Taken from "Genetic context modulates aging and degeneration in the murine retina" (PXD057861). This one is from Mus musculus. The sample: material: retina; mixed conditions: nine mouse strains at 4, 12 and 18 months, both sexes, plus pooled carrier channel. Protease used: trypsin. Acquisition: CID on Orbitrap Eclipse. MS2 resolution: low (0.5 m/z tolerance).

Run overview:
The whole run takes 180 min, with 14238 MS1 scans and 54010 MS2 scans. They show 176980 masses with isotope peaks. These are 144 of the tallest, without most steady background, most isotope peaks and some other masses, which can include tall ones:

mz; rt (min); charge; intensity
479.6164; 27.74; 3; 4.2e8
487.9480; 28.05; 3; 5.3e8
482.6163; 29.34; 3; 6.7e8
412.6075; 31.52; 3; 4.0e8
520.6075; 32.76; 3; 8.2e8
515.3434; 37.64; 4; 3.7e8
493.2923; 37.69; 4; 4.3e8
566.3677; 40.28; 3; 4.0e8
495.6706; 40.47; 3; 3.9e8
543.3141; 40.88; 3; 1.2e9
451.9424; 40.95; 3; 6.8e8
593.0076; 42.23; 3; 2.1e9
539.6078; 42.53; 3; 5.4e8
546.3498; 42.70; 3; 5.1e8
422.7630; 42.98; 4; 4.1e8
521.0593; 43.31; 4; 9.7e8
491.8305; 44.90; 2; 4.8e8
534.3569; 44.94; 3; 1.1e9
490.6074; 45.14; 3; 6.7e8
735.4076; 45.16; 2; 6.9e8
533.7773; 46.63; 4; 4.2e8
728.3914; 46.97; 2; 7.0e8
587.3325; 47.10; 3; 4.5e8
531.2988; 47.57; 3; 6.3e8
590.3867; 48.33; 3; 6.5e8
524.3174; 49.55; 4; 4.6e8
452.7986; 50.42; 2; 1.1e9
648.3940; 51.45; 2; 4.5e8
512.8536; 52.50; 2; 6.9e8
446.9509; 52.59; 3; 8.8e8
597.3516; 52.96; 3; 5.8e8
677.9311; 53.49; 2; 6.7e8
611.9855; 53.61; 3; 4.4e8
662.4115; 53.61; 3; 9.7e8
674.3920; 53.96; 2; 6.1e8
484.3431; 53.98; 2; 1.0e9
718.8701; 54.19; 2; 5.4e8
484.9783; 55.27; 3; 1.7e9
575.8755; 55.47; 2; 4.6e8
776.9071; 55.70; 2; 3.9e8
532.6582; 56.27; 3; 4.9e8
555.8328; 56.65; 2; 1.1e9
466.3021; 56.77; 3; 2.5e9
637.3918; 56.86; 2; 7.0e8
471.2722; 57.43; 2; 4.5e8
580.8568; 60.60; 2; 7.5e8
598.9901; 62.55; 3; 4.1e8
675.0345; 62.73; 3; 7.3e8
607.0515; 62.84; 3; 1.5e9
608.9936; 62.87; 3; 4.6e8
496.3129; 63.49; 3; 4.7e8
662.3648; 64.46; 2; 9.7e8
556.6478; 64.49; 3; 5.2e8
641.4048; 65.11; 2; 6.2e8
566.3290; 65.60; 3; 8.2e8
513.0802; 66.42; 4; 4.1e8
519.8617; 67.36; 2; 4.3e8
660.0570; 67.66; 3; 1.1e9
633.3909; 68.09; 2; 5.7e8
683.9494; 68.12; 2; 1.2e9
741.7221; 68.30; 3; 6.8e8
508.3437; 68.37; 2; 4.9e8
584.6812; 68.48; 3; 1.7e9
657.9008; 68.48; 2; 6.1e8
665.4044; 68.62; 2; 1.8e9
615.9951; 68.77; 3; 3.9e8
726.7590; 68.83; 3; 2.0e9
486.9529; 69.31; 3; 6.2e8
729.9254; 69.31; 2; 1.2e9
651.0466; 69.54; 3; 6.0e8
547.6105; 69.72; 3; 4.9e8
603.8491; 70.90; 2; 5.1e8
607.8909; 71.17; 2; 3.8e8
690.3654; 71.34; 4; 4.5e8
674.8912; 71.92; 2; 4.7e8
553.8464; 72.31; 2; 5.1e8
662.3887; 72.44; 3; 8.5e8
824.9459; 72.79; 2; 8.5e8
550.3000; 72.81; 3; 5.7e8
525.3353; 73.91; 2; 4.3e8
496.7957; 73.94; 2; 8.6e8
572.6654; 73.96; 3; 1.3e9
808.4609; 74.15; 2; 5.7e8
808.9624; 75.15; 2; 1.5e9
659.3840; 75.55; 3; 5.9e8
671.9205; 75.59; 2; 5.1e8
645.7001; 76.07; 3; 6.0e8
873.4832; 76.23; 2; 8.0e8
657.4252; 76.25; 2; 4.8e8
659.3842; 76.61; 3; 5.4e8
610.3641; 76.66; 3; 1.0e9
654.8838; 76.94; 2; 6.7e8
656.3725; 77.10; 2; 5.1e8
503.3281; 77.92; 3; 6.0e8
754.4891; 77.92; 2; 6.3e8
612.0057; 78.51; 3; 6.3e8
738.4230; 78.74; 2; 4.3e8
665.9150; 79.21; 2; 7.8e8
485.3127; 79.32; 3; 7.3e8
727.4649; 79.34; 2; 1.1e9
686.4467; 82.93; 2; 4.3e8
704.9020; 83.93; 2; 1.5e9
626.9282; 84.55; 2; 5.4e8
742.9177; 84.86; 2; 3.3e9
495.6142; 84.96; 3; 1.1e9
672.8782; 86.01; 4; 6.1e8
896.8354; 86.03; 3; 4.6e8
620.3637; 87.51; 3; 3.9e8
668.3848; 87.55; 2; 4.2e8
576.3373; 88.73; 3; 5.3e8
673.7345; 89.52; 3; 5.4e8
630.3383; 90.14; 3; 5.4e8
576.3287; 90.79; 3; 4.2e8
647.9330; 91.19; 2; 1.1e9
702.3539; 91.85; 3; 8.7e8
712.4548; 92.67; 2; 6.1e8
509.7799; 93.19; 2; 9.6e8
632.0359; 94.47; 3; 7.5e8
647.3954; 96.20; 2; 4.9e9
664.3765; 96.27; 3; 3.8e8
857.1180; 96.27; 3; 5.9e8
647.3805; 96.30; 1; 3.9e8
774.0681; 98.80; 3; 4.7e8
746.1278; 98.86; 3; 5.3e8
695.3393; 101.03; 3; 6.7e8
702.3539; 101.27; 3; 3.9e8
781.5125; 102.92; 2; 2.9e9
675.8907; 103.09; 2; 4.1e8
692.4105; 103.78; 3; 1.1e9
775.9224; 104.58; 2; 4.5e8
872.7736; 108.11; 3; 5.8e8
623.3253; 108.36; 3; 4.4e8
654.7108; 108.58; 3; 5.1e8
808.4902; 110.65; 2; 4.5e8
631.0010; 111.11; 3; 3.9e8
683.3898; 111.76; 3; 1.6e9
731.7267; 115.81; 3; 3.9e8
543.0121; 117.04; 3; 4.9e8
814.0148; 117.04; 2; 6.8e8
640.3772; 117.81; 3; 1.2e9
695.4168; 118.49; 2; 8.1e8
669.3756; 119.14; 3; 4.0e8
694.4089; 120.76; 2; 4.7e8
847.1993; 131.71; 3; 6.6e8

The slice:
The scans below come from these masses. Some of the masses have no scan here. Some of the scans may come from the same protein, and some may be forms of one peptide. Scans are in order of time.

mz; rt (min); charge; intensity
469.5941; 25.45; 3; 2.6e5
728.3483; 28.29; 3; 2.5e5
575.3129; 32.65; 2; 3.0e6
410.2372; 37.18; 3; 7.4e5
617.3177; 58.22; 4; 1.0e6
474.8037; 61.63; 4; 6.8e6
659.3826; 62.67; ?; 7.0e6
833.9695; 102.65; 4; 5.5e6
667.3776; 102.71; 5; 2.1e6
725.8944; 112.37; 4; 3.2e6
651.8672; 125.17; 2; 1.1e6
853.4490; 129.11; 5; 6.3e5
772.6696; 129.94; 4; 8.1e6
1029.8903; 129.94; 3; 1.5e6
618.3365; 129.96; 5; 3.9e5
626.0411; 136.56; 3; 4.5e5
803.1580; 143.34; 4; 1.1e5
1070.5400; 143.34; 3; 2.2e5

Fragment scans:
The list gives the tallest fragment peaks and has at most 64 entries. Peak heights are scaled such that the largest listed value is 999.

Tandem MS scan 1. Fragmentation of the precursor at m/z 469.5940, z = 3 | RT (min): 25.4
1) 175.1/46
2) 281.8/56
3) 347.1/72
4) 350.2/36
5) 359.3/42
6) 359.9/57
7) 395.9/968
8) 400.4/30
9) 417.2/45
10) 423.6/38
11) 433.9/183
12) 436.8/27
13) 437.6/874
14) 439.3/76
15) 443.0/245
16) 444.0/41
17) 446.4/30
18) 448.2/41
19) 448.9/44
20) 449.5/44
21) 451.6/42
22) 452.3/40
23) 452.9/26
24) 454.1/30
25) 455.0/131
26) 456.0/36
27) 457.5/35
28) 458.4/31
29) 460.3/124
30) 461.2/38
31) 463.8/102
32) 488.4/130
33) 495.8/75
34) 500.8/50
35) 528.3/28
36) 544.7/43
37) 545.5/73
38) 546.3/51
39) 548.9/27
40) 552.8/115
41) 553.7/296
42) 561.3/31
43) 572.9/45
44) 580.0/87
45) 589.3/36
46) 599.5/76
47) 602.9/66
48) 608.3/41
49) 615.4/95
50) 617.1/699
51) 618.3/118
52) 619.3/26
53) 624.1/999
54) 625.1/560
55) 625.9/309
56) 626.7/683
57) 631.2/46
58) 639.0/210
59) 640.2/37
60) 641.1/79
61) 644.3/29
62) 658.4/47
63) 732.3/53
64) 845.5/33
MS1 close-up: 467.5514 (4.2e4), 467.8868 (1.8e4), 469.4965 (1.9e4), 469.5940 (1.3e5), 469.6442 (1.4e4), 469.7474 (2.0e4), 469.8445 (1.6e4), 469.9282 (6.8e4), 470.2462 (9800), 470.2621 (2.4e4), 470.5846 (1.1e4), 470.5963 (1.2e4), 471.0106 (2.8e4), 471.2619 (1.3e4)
Ion assignments: 395.9 b4(2+), 617.1 b8(2+) or y5, 488.4 y4, 460.3 b5(2+), 552.8 b7(2+), 463.8 parent-H2O(3+), 732.3 y6, 175.1 y1, 417.2 y3, 845.5 y7
Candidates, best first:
- (tmtpro)-TRIDEANQR, 0.99
From: Synaptosomal-associated protein 25 (Snap25, P60879)

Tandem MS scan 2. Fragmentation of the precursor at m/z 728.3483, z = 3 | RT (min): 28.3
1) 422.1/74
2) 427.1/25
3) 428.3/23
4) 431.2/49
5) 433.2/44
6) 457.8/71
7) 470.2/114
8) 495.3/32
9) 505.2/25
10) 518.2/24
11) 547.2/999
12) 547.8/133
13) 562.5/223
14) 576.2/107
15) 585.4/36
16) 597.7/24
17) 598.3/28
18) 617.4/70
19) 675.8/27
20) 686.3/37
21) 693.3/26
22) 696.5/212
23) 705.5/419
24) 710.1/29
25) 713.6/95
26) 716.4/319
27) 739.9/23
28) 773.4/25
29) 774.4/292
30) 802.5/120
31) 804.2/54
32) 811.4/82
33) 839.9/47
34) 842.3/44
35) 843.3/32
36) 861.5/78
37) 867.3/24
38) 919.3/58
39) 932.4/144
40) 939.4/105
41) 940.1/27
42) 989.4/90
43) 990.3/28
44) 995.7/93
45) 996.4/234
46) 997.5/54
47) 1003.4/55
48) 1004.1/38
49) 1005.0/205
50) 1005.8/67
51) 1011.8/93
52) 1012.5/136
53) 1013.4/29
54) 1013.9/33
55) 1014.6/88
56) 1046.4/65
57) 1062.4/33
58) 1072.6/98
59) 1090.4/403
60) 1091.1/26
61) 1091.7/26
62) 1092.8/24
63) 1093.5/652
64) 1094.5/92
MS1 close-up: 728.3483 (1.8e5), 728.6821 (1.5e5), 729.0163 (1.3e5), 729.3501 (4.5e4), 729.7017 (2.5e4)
Ion assignments: 547.2 y10(2+), 1093.5 y10, 705.5 y14(2+), 1090.4 b8, 774.4 b4, 996.4 y9, 696.5 y14-H2O(2+), 1005.0 b17(2+), 932.4 b6, 802.5 y16-H2O(2+), 470.2 y8(2+), 576.2 y5, 939.4 y8, 1094.5 y10+i, 989.4 b7, 811.4 y16(2+), 861.5 b5, 997.5 y9+i, 839.9 b14(2+), 433.2 b1, 842.3 y7, 990.3 b7+i, 505.2 y4, 597.7 y11(2+), 739.9 b12(2+)
Candidates, best first:
- (tmtpro)-QEPDSAGTPGPHEASQDR, 0.99
From: Zinc finger protein castor homolog 1 (Casz1, Q9CWL2)

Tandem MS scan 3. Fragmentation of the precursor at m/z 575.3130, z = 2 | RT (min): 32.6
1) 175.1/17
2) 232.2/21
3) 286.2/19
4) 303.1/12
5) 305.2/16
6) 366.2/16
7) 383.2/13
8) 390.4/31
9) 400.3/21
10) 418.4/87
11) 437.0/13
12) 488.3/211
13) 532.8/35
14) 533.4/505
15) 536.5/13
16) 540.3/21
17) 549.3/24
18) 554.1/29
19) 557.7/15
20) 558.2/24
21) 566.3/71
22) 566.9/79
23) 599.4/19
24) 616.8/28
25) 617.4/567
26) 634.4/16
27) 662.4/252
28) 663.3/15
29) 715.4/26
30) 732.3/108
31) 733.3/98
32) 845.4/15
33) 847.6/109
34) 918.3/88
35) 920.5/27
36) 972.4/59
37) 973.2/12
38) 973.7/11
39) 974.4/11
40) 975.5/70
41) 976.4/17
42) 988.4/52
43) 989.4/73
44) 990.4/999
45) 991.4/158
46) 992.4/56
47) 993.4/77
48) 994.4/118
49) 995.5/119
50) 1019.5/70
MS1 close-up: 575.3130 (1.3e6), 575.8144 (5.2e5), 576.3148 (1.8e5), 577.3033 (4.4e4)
Ion assignments: 617.4 y5, 533.4 b2, 662.4 b3, 488.3 y4, 847.6 b5, 732.3 y6, 418.4 b1, 566.3 parent-H2O(2+), 975.5 b6, 390.4 a1, 400.3 y3-NH3, 976.4 b6+i, 663.3 b3+i
Candidates, best first:
- (tmtpro)-IDEANQR, 0.99
From: Synaptosomal-associated protein 25 (Snap25, P60879)

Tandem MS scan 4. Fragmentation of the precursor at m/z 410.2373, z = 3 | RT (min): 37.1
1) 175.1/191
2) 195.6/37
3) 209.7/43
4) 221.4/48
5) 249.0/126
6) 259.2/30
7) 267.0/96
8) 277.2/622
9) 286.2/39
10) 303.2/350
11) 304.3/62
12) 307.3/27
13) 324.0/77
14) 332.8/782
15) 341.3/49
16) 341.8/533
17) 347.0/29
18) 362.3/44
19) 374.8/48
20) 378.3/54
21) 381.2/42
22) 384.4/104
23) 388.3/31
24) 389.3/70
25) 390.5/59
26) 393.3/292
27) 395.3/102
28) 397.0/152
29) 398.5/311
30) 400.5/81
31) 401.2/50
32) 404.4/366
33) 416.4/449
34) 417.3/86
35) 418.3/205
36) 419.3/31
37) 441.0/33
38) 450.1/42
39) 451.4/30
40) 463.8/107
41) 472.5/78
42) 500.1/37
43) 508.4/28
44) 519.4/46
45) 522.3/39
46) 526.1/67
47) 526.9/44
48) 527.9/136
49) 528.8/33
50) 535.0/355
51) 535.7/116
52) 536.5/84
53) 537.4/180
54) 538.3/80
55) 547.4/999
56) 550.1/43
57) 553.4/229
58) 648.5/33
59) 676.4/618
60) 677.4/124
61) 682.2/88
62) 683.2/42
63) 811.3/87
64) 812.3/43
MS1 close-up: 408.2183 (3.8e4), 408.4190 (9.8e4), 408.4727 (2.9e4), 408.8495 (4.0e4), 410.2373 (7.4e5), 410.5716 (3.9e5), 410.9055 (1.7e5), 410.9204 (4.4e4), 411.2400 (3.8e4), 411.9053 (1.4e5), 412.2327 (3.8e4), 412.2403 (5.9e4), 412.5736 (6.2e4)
Ion assignments: 547.4 b2, 277.2 y4(2+), 676.4 b3, 341.8 y5(2+), 416.4 y3, 404.4 parent-H2O(3+), 303.2 y2, 553.4 y4, 418.3 b1, 175.1 y1, 527.9 b6(2+), 677.4 b3+i, 463.8 b5(2+), 811.3 y6, 417.3 y3+i, 812.3 y6+i, 286.2 y2-NH3, 648.5 a3, 419.3 b1+i
Candidates, best first:
- (tmtpro)-IEEHLQR, 0.99
From: E3 ubiquitin-protein ligase CHIP (Stub1, Q9WUD1)

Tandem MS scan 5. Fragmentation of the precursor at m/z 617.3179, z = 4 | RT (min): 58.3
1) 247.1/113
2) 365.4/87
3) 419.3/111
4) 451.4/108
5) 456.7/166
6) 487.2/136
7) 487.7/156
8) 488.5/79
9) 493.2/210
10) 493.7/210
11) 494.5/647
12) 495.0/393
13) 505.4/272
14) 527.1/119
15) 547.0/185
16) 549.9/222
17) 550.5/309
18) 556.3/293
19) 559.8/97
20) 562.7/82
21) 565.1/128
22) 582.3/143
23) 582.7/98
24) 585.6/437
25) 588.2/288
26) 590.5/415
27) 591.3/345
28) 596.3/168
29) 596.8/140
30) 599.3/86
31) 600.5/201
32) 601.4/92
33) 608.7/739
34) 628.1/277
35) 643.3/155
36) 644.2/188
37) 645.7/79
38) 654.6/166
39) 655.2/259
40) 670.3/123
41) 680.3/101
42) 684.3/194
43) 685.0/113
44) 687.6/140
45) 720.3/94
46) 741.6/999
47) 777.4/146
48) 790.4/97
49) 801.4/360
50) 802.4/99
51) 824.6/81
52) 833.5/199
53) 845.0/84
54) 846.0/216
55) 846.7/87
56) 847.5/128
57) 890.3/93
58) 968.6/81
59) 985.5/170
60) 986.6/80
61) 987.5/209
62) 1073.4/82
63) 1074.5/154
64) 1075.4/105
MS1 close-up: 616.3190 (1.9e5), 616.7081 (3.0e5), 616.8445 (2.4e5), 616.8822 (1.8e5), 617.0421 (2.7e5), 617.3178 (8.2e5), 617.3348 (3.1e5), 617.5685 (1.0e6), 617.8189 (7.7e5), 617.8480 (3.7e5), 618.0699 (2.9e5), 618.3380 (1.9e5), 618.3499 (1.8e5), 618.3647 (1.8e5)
Ion assignments: 741.6 b10(2+), 495.0 b10(3+), 801.4 y7, 550.5 y10(2+), 628.1 b8(2+), 505.4 b2, 493.7 y9(2+), 600.5 y5, 833.5 b12(2+), 684.3 b9(2+), 985.5 y9, 687.6 y6, 802.4 y7+i, 601.4 y5+i, 365.4 b4(2+), 824.6 b12-H2O(2+), 986.6 y9+i
Candidates, best first:
- (tmtpro)-AESHC(cam)LDHINPSNSLVNVR, 0.99
From: Zinc finger protein castor homolog 1 (Casz1, Q9CWL2)

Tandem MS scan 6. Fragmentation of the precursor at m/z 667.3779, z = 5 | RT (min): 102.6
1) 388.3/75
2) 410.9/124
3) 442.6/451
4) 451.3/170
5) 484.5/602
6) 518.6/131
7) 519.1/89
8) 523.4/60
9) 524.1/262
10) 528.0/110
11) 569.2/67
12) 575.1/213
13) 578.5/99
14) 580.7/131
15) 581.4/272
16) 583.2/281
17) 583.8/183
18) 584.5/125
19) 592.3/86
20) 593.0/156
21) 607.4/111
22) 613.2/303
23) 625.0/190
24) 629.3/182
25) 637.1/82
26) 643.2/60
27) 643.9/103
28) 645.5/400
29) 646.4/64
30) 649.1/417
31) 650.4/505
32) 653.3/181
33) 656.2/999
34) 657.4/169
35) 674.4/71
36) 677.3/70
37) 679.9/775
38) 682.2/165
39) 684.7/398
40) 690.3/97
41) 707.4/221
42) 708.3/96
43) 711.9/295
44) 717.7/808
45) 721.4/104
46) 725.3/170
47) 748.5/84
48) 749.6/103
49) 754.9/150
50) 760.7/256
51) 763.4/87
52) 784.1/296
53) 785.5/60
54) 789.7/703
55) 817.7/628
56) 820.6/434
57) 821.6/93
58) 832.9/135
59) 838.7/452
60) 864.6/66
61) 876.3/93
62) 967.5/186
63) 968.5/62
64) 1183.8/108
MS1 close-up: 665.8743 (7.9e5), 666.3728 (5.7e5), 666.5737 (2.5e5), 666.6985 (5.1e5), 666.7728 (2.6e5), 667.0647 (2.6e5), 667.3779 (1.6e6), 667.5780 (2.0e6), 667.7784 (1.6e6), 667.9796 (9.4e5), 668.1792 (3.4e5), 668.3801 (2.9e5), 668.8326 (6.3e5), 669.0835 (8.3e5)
Ion assignments: 656.2 y8(3+), 717.7 y10(3+), 679.9 y9(3+), 789.7 y12(3+), 484.5 b5(2+), 838.7 y13(3+), 442.6 y2(2+), 820.6 b4, 649.1 b8(2+), 645.5 y5(2+), 684.7 b9(2+), 524.1 y3(2+), 760.7 y11(3+), 707.4 b3, 967.5 b5, 451.3 y1, 1183.8 y12(2+) or b7, 708.3 b3+i, 821.6 b4+i, 876.3 y14(3+), 968.5 b5+i
Candidates, best first:
- (tmtpro)-C(cam)LELFSELAEDK(tmtpro)ENYK(tmtpro)K(tmtpro), 0.99
From: Heat shock protein HSP 90-beta (Hsp90ab1, P11499)

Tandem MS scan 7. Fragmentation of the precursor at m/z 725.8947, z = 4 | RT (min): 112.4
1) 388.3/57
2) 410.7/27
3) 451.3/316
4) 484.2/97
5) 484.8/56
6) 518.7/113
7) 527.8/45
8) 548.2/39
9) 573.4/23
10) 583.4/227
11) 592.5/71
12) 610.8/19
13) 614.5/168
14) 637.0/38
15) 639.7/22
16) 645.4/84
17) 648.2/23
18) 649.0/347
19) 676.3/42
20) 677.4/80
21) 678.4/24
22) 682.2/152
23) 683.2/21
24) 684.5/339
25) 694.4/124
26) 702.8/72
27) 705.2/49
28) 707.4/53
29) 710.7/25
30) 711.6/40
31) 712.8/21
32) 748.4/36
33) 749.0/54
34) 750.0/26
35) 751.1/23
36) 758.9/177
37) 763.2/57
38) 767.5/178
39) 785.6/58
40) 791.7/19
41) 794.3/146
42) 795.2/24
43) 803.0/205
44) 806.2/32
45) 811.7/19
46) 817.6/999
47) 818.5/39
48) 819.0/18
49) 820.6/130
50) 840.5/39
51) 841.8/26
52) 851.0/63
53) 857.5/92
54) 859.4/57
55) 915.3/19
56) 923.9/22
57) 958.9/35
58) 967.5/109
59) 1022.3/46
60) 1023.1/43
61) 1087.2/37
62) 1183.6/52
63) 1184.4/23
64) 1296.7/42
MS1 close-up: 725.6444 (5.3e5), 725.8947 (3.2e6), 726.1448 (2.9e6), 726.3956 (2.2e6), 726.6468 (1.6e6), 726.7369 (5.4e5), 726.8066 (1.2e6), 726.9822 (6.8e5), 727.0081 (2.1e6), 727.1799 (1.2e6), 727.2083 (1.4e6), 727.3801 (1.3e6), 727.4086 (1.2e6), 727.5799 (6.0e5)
Against scan 6, the neutral mass is about 432.30 Da lighter. The peaks in common include scan 6's b3, b4, b5(2+), b8(2+), b9(2+) and y1.
Ion assignments: 649.0 b8(2+), 684.5 b9(2+), 451.3 y1, 803.0 y8(2+), 767.5 y7(2+), 614.5 y2, 820.6 b4, 967.5 b5 or y11(2+), 484.2 b5(2+), 857.5 y4, 645.4 y5(2+) or y11(3+), 859.4 y9(2+), 749.0 b10(2+), 707.4 b3, 1183.6 b7, 1296.7 b8, 840.5 y4-NH3, 1087.2 b13(2+), 1184.4 b7+i, 923.9 y10(2+)
Candidates, best first:
- (tmtpro)-C(cam)LELFSELAEDK(tmtpro)ENYK(tmtpro), 0.99
From: Heat shock protein HSP 90-beta (Hsp90ab1, P11499)

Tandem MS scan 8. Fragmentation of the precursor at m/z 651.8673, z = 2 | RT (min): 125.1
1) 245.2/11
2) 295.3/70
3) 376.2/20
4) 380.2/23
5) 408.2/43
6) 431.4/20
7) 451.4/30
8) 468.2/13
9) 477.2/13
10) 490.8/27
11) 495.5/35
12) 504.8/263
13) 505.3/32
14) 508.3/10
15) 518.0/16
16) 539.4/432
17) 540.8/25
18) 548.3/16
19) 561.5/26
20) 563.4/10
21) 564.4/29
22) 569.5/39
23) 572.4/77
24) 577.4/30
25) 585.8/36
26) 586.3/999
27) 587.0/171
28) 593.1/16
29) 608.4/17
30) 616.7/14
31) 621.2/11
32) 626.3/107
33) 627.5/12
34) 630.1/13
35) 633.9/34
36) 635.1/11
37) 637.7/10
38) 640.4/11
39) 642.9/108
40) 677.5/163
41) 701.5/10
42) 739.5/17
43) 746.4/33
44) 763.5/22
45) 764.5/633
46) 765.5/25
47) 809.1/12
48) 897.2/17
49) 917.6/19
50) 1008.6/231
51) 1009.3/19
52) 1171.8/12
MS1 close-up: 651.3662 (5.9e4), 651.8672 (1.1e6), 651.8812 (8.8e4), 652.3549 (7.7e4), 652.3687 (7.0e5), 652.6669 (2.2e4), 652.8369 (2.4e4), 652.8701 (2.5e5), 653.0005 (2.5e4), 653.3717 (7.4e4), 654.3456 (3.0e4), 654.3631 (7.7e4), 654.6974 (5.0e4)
Ion assignments: 764.5 y7, 539.4 b2, 642.9 parent-H2O(2+), 746.4 y7-H2O, 765.5 y7+i, 376.2 b1
Candidates, best first:
- (tmtpro)-AYFLDGSLL, 0.55
From: Spectrin alpha chain, erythrocytic 1 (Spta1, P08032), if the peptide is right

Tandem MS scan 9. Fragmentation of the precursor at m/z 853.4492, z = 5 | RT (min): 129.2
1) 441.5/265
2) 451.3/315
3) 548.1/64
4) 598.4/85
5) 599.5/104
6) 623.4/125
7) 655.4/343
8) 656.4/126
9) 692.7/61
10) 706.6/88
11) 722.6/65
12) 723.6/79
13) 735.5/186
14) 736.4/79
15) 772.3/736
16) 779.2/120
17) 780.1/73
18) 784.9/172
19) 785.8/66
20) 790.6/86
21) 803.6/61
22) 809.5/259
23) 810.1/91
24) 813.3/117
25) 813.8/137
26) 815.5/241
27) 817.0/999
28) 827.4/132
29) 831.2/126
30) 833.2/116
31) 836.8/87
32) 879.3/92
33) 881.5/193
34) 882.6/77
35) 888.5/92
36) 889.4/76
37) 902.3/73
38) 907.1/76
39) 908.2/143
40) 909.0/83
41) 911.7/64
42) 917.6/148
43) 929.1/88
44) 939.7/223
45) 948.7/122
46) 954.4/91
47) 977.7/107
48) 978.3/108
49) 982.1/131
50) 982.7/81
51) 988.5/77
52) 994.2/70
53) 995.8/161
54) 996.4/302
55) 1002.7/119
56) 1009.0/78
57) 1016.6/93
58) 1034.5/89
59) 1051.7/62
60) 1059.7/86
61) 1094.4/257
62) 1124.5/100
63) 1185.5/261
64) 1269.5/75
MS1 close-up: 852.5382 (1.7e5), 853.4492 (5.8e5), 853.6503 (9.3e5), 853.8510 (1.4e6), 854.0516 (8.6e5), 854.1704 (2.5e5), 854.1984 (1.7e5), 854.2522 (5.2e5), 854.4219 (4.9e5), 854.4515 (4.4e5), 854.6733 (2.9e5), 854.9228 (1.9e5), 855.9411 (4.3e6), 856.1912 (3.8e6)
Ion assignments: 772.3 y11(2+), 655.4 y3, 451.3 y1, 996.4 b17(2+), 441.5 y5(2+), 815.5 y12(2+), 881.5 y5, 917.6 y14(2+), 982.1 y15(2+), 656.4 y3+i, 623.4 y8(2+), 1016.6 b11, 598.4 y2, 723.6 y10(2+), 882.6 y5+i
Candidates, best first:
- (ac)-AAPGPVSPEAPFDPSK(tmtpro)PPVIEGFSPTVYSNPEGFK(tmtpro), 0.99
From: HIG1 domain family member 2A (Higd2a, Q9CQJ1)

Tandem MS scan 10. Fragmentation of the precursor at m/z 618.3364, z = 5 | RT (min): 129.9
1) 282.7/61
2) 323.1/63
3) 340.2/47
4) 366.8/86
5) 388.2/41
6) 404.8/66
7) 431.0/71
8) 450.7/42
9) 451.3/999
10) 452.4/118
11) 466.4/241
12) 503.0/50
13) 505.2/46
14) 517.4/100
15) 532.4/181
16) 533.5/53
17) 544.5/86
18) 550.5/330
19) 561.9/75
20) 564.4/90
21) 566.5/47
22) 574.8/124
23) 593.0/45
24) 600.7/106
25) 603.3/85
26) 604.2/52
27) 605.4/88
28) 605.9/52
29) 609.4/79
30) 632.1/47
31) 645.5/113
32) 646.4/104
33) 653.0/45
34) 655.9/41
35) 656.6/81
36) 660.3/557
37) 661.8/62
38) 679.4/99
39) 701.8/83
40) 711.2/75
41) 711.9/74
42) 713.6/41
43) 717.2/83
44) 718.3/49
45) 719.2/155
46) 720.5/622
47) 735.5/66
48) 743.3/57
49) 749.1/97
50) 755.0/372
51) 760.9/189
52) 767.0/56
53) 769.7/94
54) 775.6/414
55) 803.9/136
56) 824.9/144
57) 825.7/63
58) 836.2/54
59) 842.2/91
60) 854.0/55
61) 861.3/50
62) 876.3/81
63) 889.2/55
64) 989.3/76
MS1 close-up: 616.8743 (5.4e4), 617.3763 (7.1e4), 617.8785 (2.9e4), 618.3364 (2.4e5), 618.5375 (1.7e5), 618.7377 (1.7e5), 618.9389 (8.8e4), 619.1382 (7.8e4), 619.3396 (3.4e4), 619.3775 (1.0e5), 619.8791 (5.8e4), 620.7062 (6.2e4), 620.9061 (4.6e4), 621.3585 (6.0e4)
Ion assignments: 451.3 y1, 720.5 y9(2+), 775.6 b12(2+), 532.4 b3, 719.2 b11(2+), 824.9 b13(2+), 452.4 y1+i, 645.5 b4, 679.4 y3, 564.4 y2, 605.4 b9(2+), 656.6 y8(2+), 404.8 y4(2+), 282.7 y2(2+), 533.5 b3+i, 340.2 y3(2+)
Candidates, best first:
- (tmtpro)-AGVLSQADYLNLVQC(cam)ETLEDLK(tmtpro), 0.90
From: V-type proton ATPase subunit d 1 (Atp6v0d1, P51863)

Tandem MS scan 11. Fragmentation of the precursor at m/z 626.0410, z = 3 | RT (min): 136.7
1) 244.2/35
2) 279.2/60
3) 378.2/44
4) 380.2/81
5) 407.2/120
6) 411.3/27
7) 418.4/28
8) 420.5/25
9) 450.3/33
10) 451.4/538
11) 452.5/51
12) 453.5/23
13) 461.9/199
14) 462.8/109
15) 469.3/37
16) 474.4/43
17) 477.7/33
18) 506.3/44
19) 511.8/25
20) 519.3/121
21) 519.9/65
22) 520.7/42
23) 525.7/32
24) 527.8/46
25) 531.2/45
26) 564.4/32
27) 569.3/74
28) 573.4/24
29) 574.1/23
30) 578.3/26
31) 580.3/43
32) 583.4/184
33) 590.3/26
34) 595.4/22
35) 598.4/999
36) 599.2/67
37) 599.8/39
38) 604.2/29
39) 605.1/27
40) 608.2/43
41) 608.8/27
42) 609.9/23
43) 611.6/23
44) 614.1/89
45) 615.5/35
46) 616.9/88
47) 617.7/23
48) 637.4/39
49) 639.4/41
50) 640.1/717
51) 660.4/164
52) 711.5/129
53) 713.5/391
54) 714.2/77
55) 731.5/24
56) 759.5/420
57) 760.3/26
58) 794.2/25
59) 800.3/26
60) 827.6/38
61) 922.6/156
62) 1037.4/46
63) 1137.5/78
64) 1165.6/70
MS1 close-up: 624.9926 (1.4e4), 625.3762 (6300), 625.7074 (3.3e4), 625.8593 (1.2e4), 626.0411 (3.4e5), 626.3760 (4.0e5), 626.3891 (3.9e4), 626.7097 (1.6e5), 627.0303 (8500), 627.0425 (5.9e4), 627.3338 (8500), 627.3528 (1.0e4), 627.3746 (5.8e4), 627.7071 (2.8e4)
Ion assignments: 598.4 y2, 640.1 b8(2+), 451.4 y1, 759.5 b4, 713.5 b9(2+), 461.9 b5(2+), 583.4 b7(2+), 660.4 b3, 922.6 b5, 711.5 y3, 519.3 b6(2+), 380.2 b4(2+), 1165.6 b7, 599.2 y2+i, 452.5 y1+i, 477.7 y5(2+), 418.4 b1, 760.3 b4+i, 731.5 a4
Candidates, best first:
- (tmtpro)-LLEVYDQLFK(tmtpro), 0.99
From: Nuclear pore complex protein Nup155 (Nup155, Q99P88)

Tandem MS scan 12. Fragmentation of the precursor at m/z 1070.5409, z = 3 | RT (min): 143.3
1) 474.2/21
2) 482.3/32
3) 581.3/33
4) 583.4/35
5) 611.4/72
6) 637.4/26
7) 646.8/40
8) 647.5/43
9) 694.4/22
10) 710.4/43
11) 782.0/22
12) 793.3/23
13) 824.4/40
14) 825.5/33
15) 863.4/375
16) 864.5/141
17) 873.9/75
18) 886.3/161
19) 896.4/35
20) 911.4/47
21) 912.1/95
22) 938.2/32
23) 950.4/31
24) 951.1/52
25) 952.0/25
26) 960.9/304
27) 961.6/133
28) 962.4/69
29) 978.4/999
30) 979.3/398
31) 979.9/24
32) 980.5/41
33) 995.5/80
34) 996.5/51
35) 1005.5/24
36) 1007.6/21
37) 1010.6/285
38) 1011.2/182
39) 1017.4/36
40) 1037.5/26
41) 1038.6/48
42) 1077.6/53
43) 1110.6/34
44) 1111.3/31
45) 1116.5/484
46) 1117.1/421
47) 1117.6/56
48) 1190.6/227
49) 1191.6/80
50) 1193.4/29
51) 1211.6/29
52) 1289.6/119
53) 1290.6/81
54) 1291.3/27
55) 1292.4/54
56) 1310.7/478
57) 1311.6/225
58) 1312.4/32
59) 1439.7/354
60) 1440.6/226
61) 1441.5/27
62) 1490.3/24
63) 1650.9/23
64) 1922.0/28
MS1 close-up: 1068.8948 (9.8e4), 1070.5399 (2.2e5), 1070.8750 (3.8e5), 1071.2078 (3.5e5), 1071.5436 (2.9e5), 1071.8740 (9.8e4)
Ion assignments: 978.4 y8, 1116.5 b18(2+), 1310.7 b9, 979.3 y8+i, 863.4 y7, 1439.7 b10, 960.9 b15(2+), 1010.6 b16(2+), 1190.6 y10, 1440.6 b10+i, 1311.6 b9+i, 886.3 y16(2+), 864.5 y7+i, 1289.6 y11, 1290.6 y11+i, 995.5 b6, 1191.6 y10+i, 873.9 b13-H2O(2+), 1077.6 y9, 996.5 b6+i, 911.4 b14(2+), 896.4 b5, 1110.6 b7, 950.4 y17(2+), 1211.6 b8, 637.4 y5, 474.2 y4
Candidates, best first:
- (tmtpro)-DFVDDVDTVEPIDGVVLVDPEYLEGR, 0.99
From: Arrestin-C (Arr3, Q9EQP6)

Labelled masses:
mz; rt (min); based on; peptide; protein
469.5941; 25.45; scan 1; (tmtpro)-TRIDEANQR; Snap25
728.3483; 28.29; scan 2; (tmtpro)-QEPDSAGTPGPHEASQDR; Casz1
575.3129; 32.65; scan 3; (tmtpro)-IDEANQR; Snap25
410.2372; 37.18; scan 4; (tmtpro)-IEEHLQR; Stub1
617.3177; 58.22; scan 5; (tmtpro)-AESHC(cam)LDHINPSNSLVNVR; Casz1
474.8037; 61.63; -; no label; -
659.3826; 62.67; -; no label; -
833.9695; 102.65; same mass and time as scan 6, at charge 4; (tmtpro)-C(cam)LELFSELAEDK(tmtpro)ENYK(tmtpro)K(tmtpro); Hsp90ab1
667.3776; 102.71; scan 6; (tmtpro)-C(cam)LELFSELAEDK(tmtpro)ENYK(tmtpro)K(tmtpro); Hsp90ab1
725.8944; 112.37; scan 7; (tmtpro)-C(cam)LELFSELAEDK(tmtpro)ENYK(tmtpro); Hsp90ab1
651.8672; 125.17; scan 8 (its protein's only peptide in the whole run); (tmtpro)-AYFLDGSLL (uncertain); Spta1, if the peptide is right (rests on one peptide)
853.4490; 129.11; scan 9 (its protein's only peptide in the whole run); (ac)-AAPGPVSPEAPFDPSK(tmtpro)PPVIEGFSPTVYSNPEGFK(tmtpro); Higd2a (rests on one peptide)
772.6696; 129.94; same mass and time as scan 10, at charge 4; (tmtpro)-AGVLSQADYLNLVQC(cam)ETLEDLK(tmtpro); Atp6v0d1
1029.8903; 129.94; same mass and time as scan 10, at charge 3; (tmtpro)-AGVLSQADYLNLVQC(cam)ETLEDLK(tmtpro); Atp6v0d1
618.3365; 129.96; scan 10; (tmtpro)-AGVLSQADYLNLVQC(cam)ETLEDLK(tmtpro); Atp6v0d1
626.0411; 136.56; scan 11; (tmtpro)-LLEVYDQLFK(tmtpro); Nup155
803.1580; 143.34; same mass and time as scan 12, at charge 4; (tmtpro)-DFVDDVDTVEPIDGVVLVDPEYLEGR; Arr3
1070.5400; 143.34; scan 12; (tmtpro)-DFVDDVDTVEPIDGVVLVDPEYLEGR; Arr3

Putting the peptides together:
- Scans 1 and 3: 2 peptides of Synaptosomal-associated protein 25 (Snap25, P60879). These scans cover residues 190-198 of its 206 residues.
- Scans 2 and 5: 2 peptides of Zinc finger protein castor homolog 1 (Casz1, Q9CWL2). These scans cover residues 912-929 and 1199-1217 of its 1761 residues.
- Scans 6 and 7: 2 peptides of Heat shock protein HSP 90-beta (Hsp90ab1, P11499). These scans cover residues 412-428 of its 724 residues.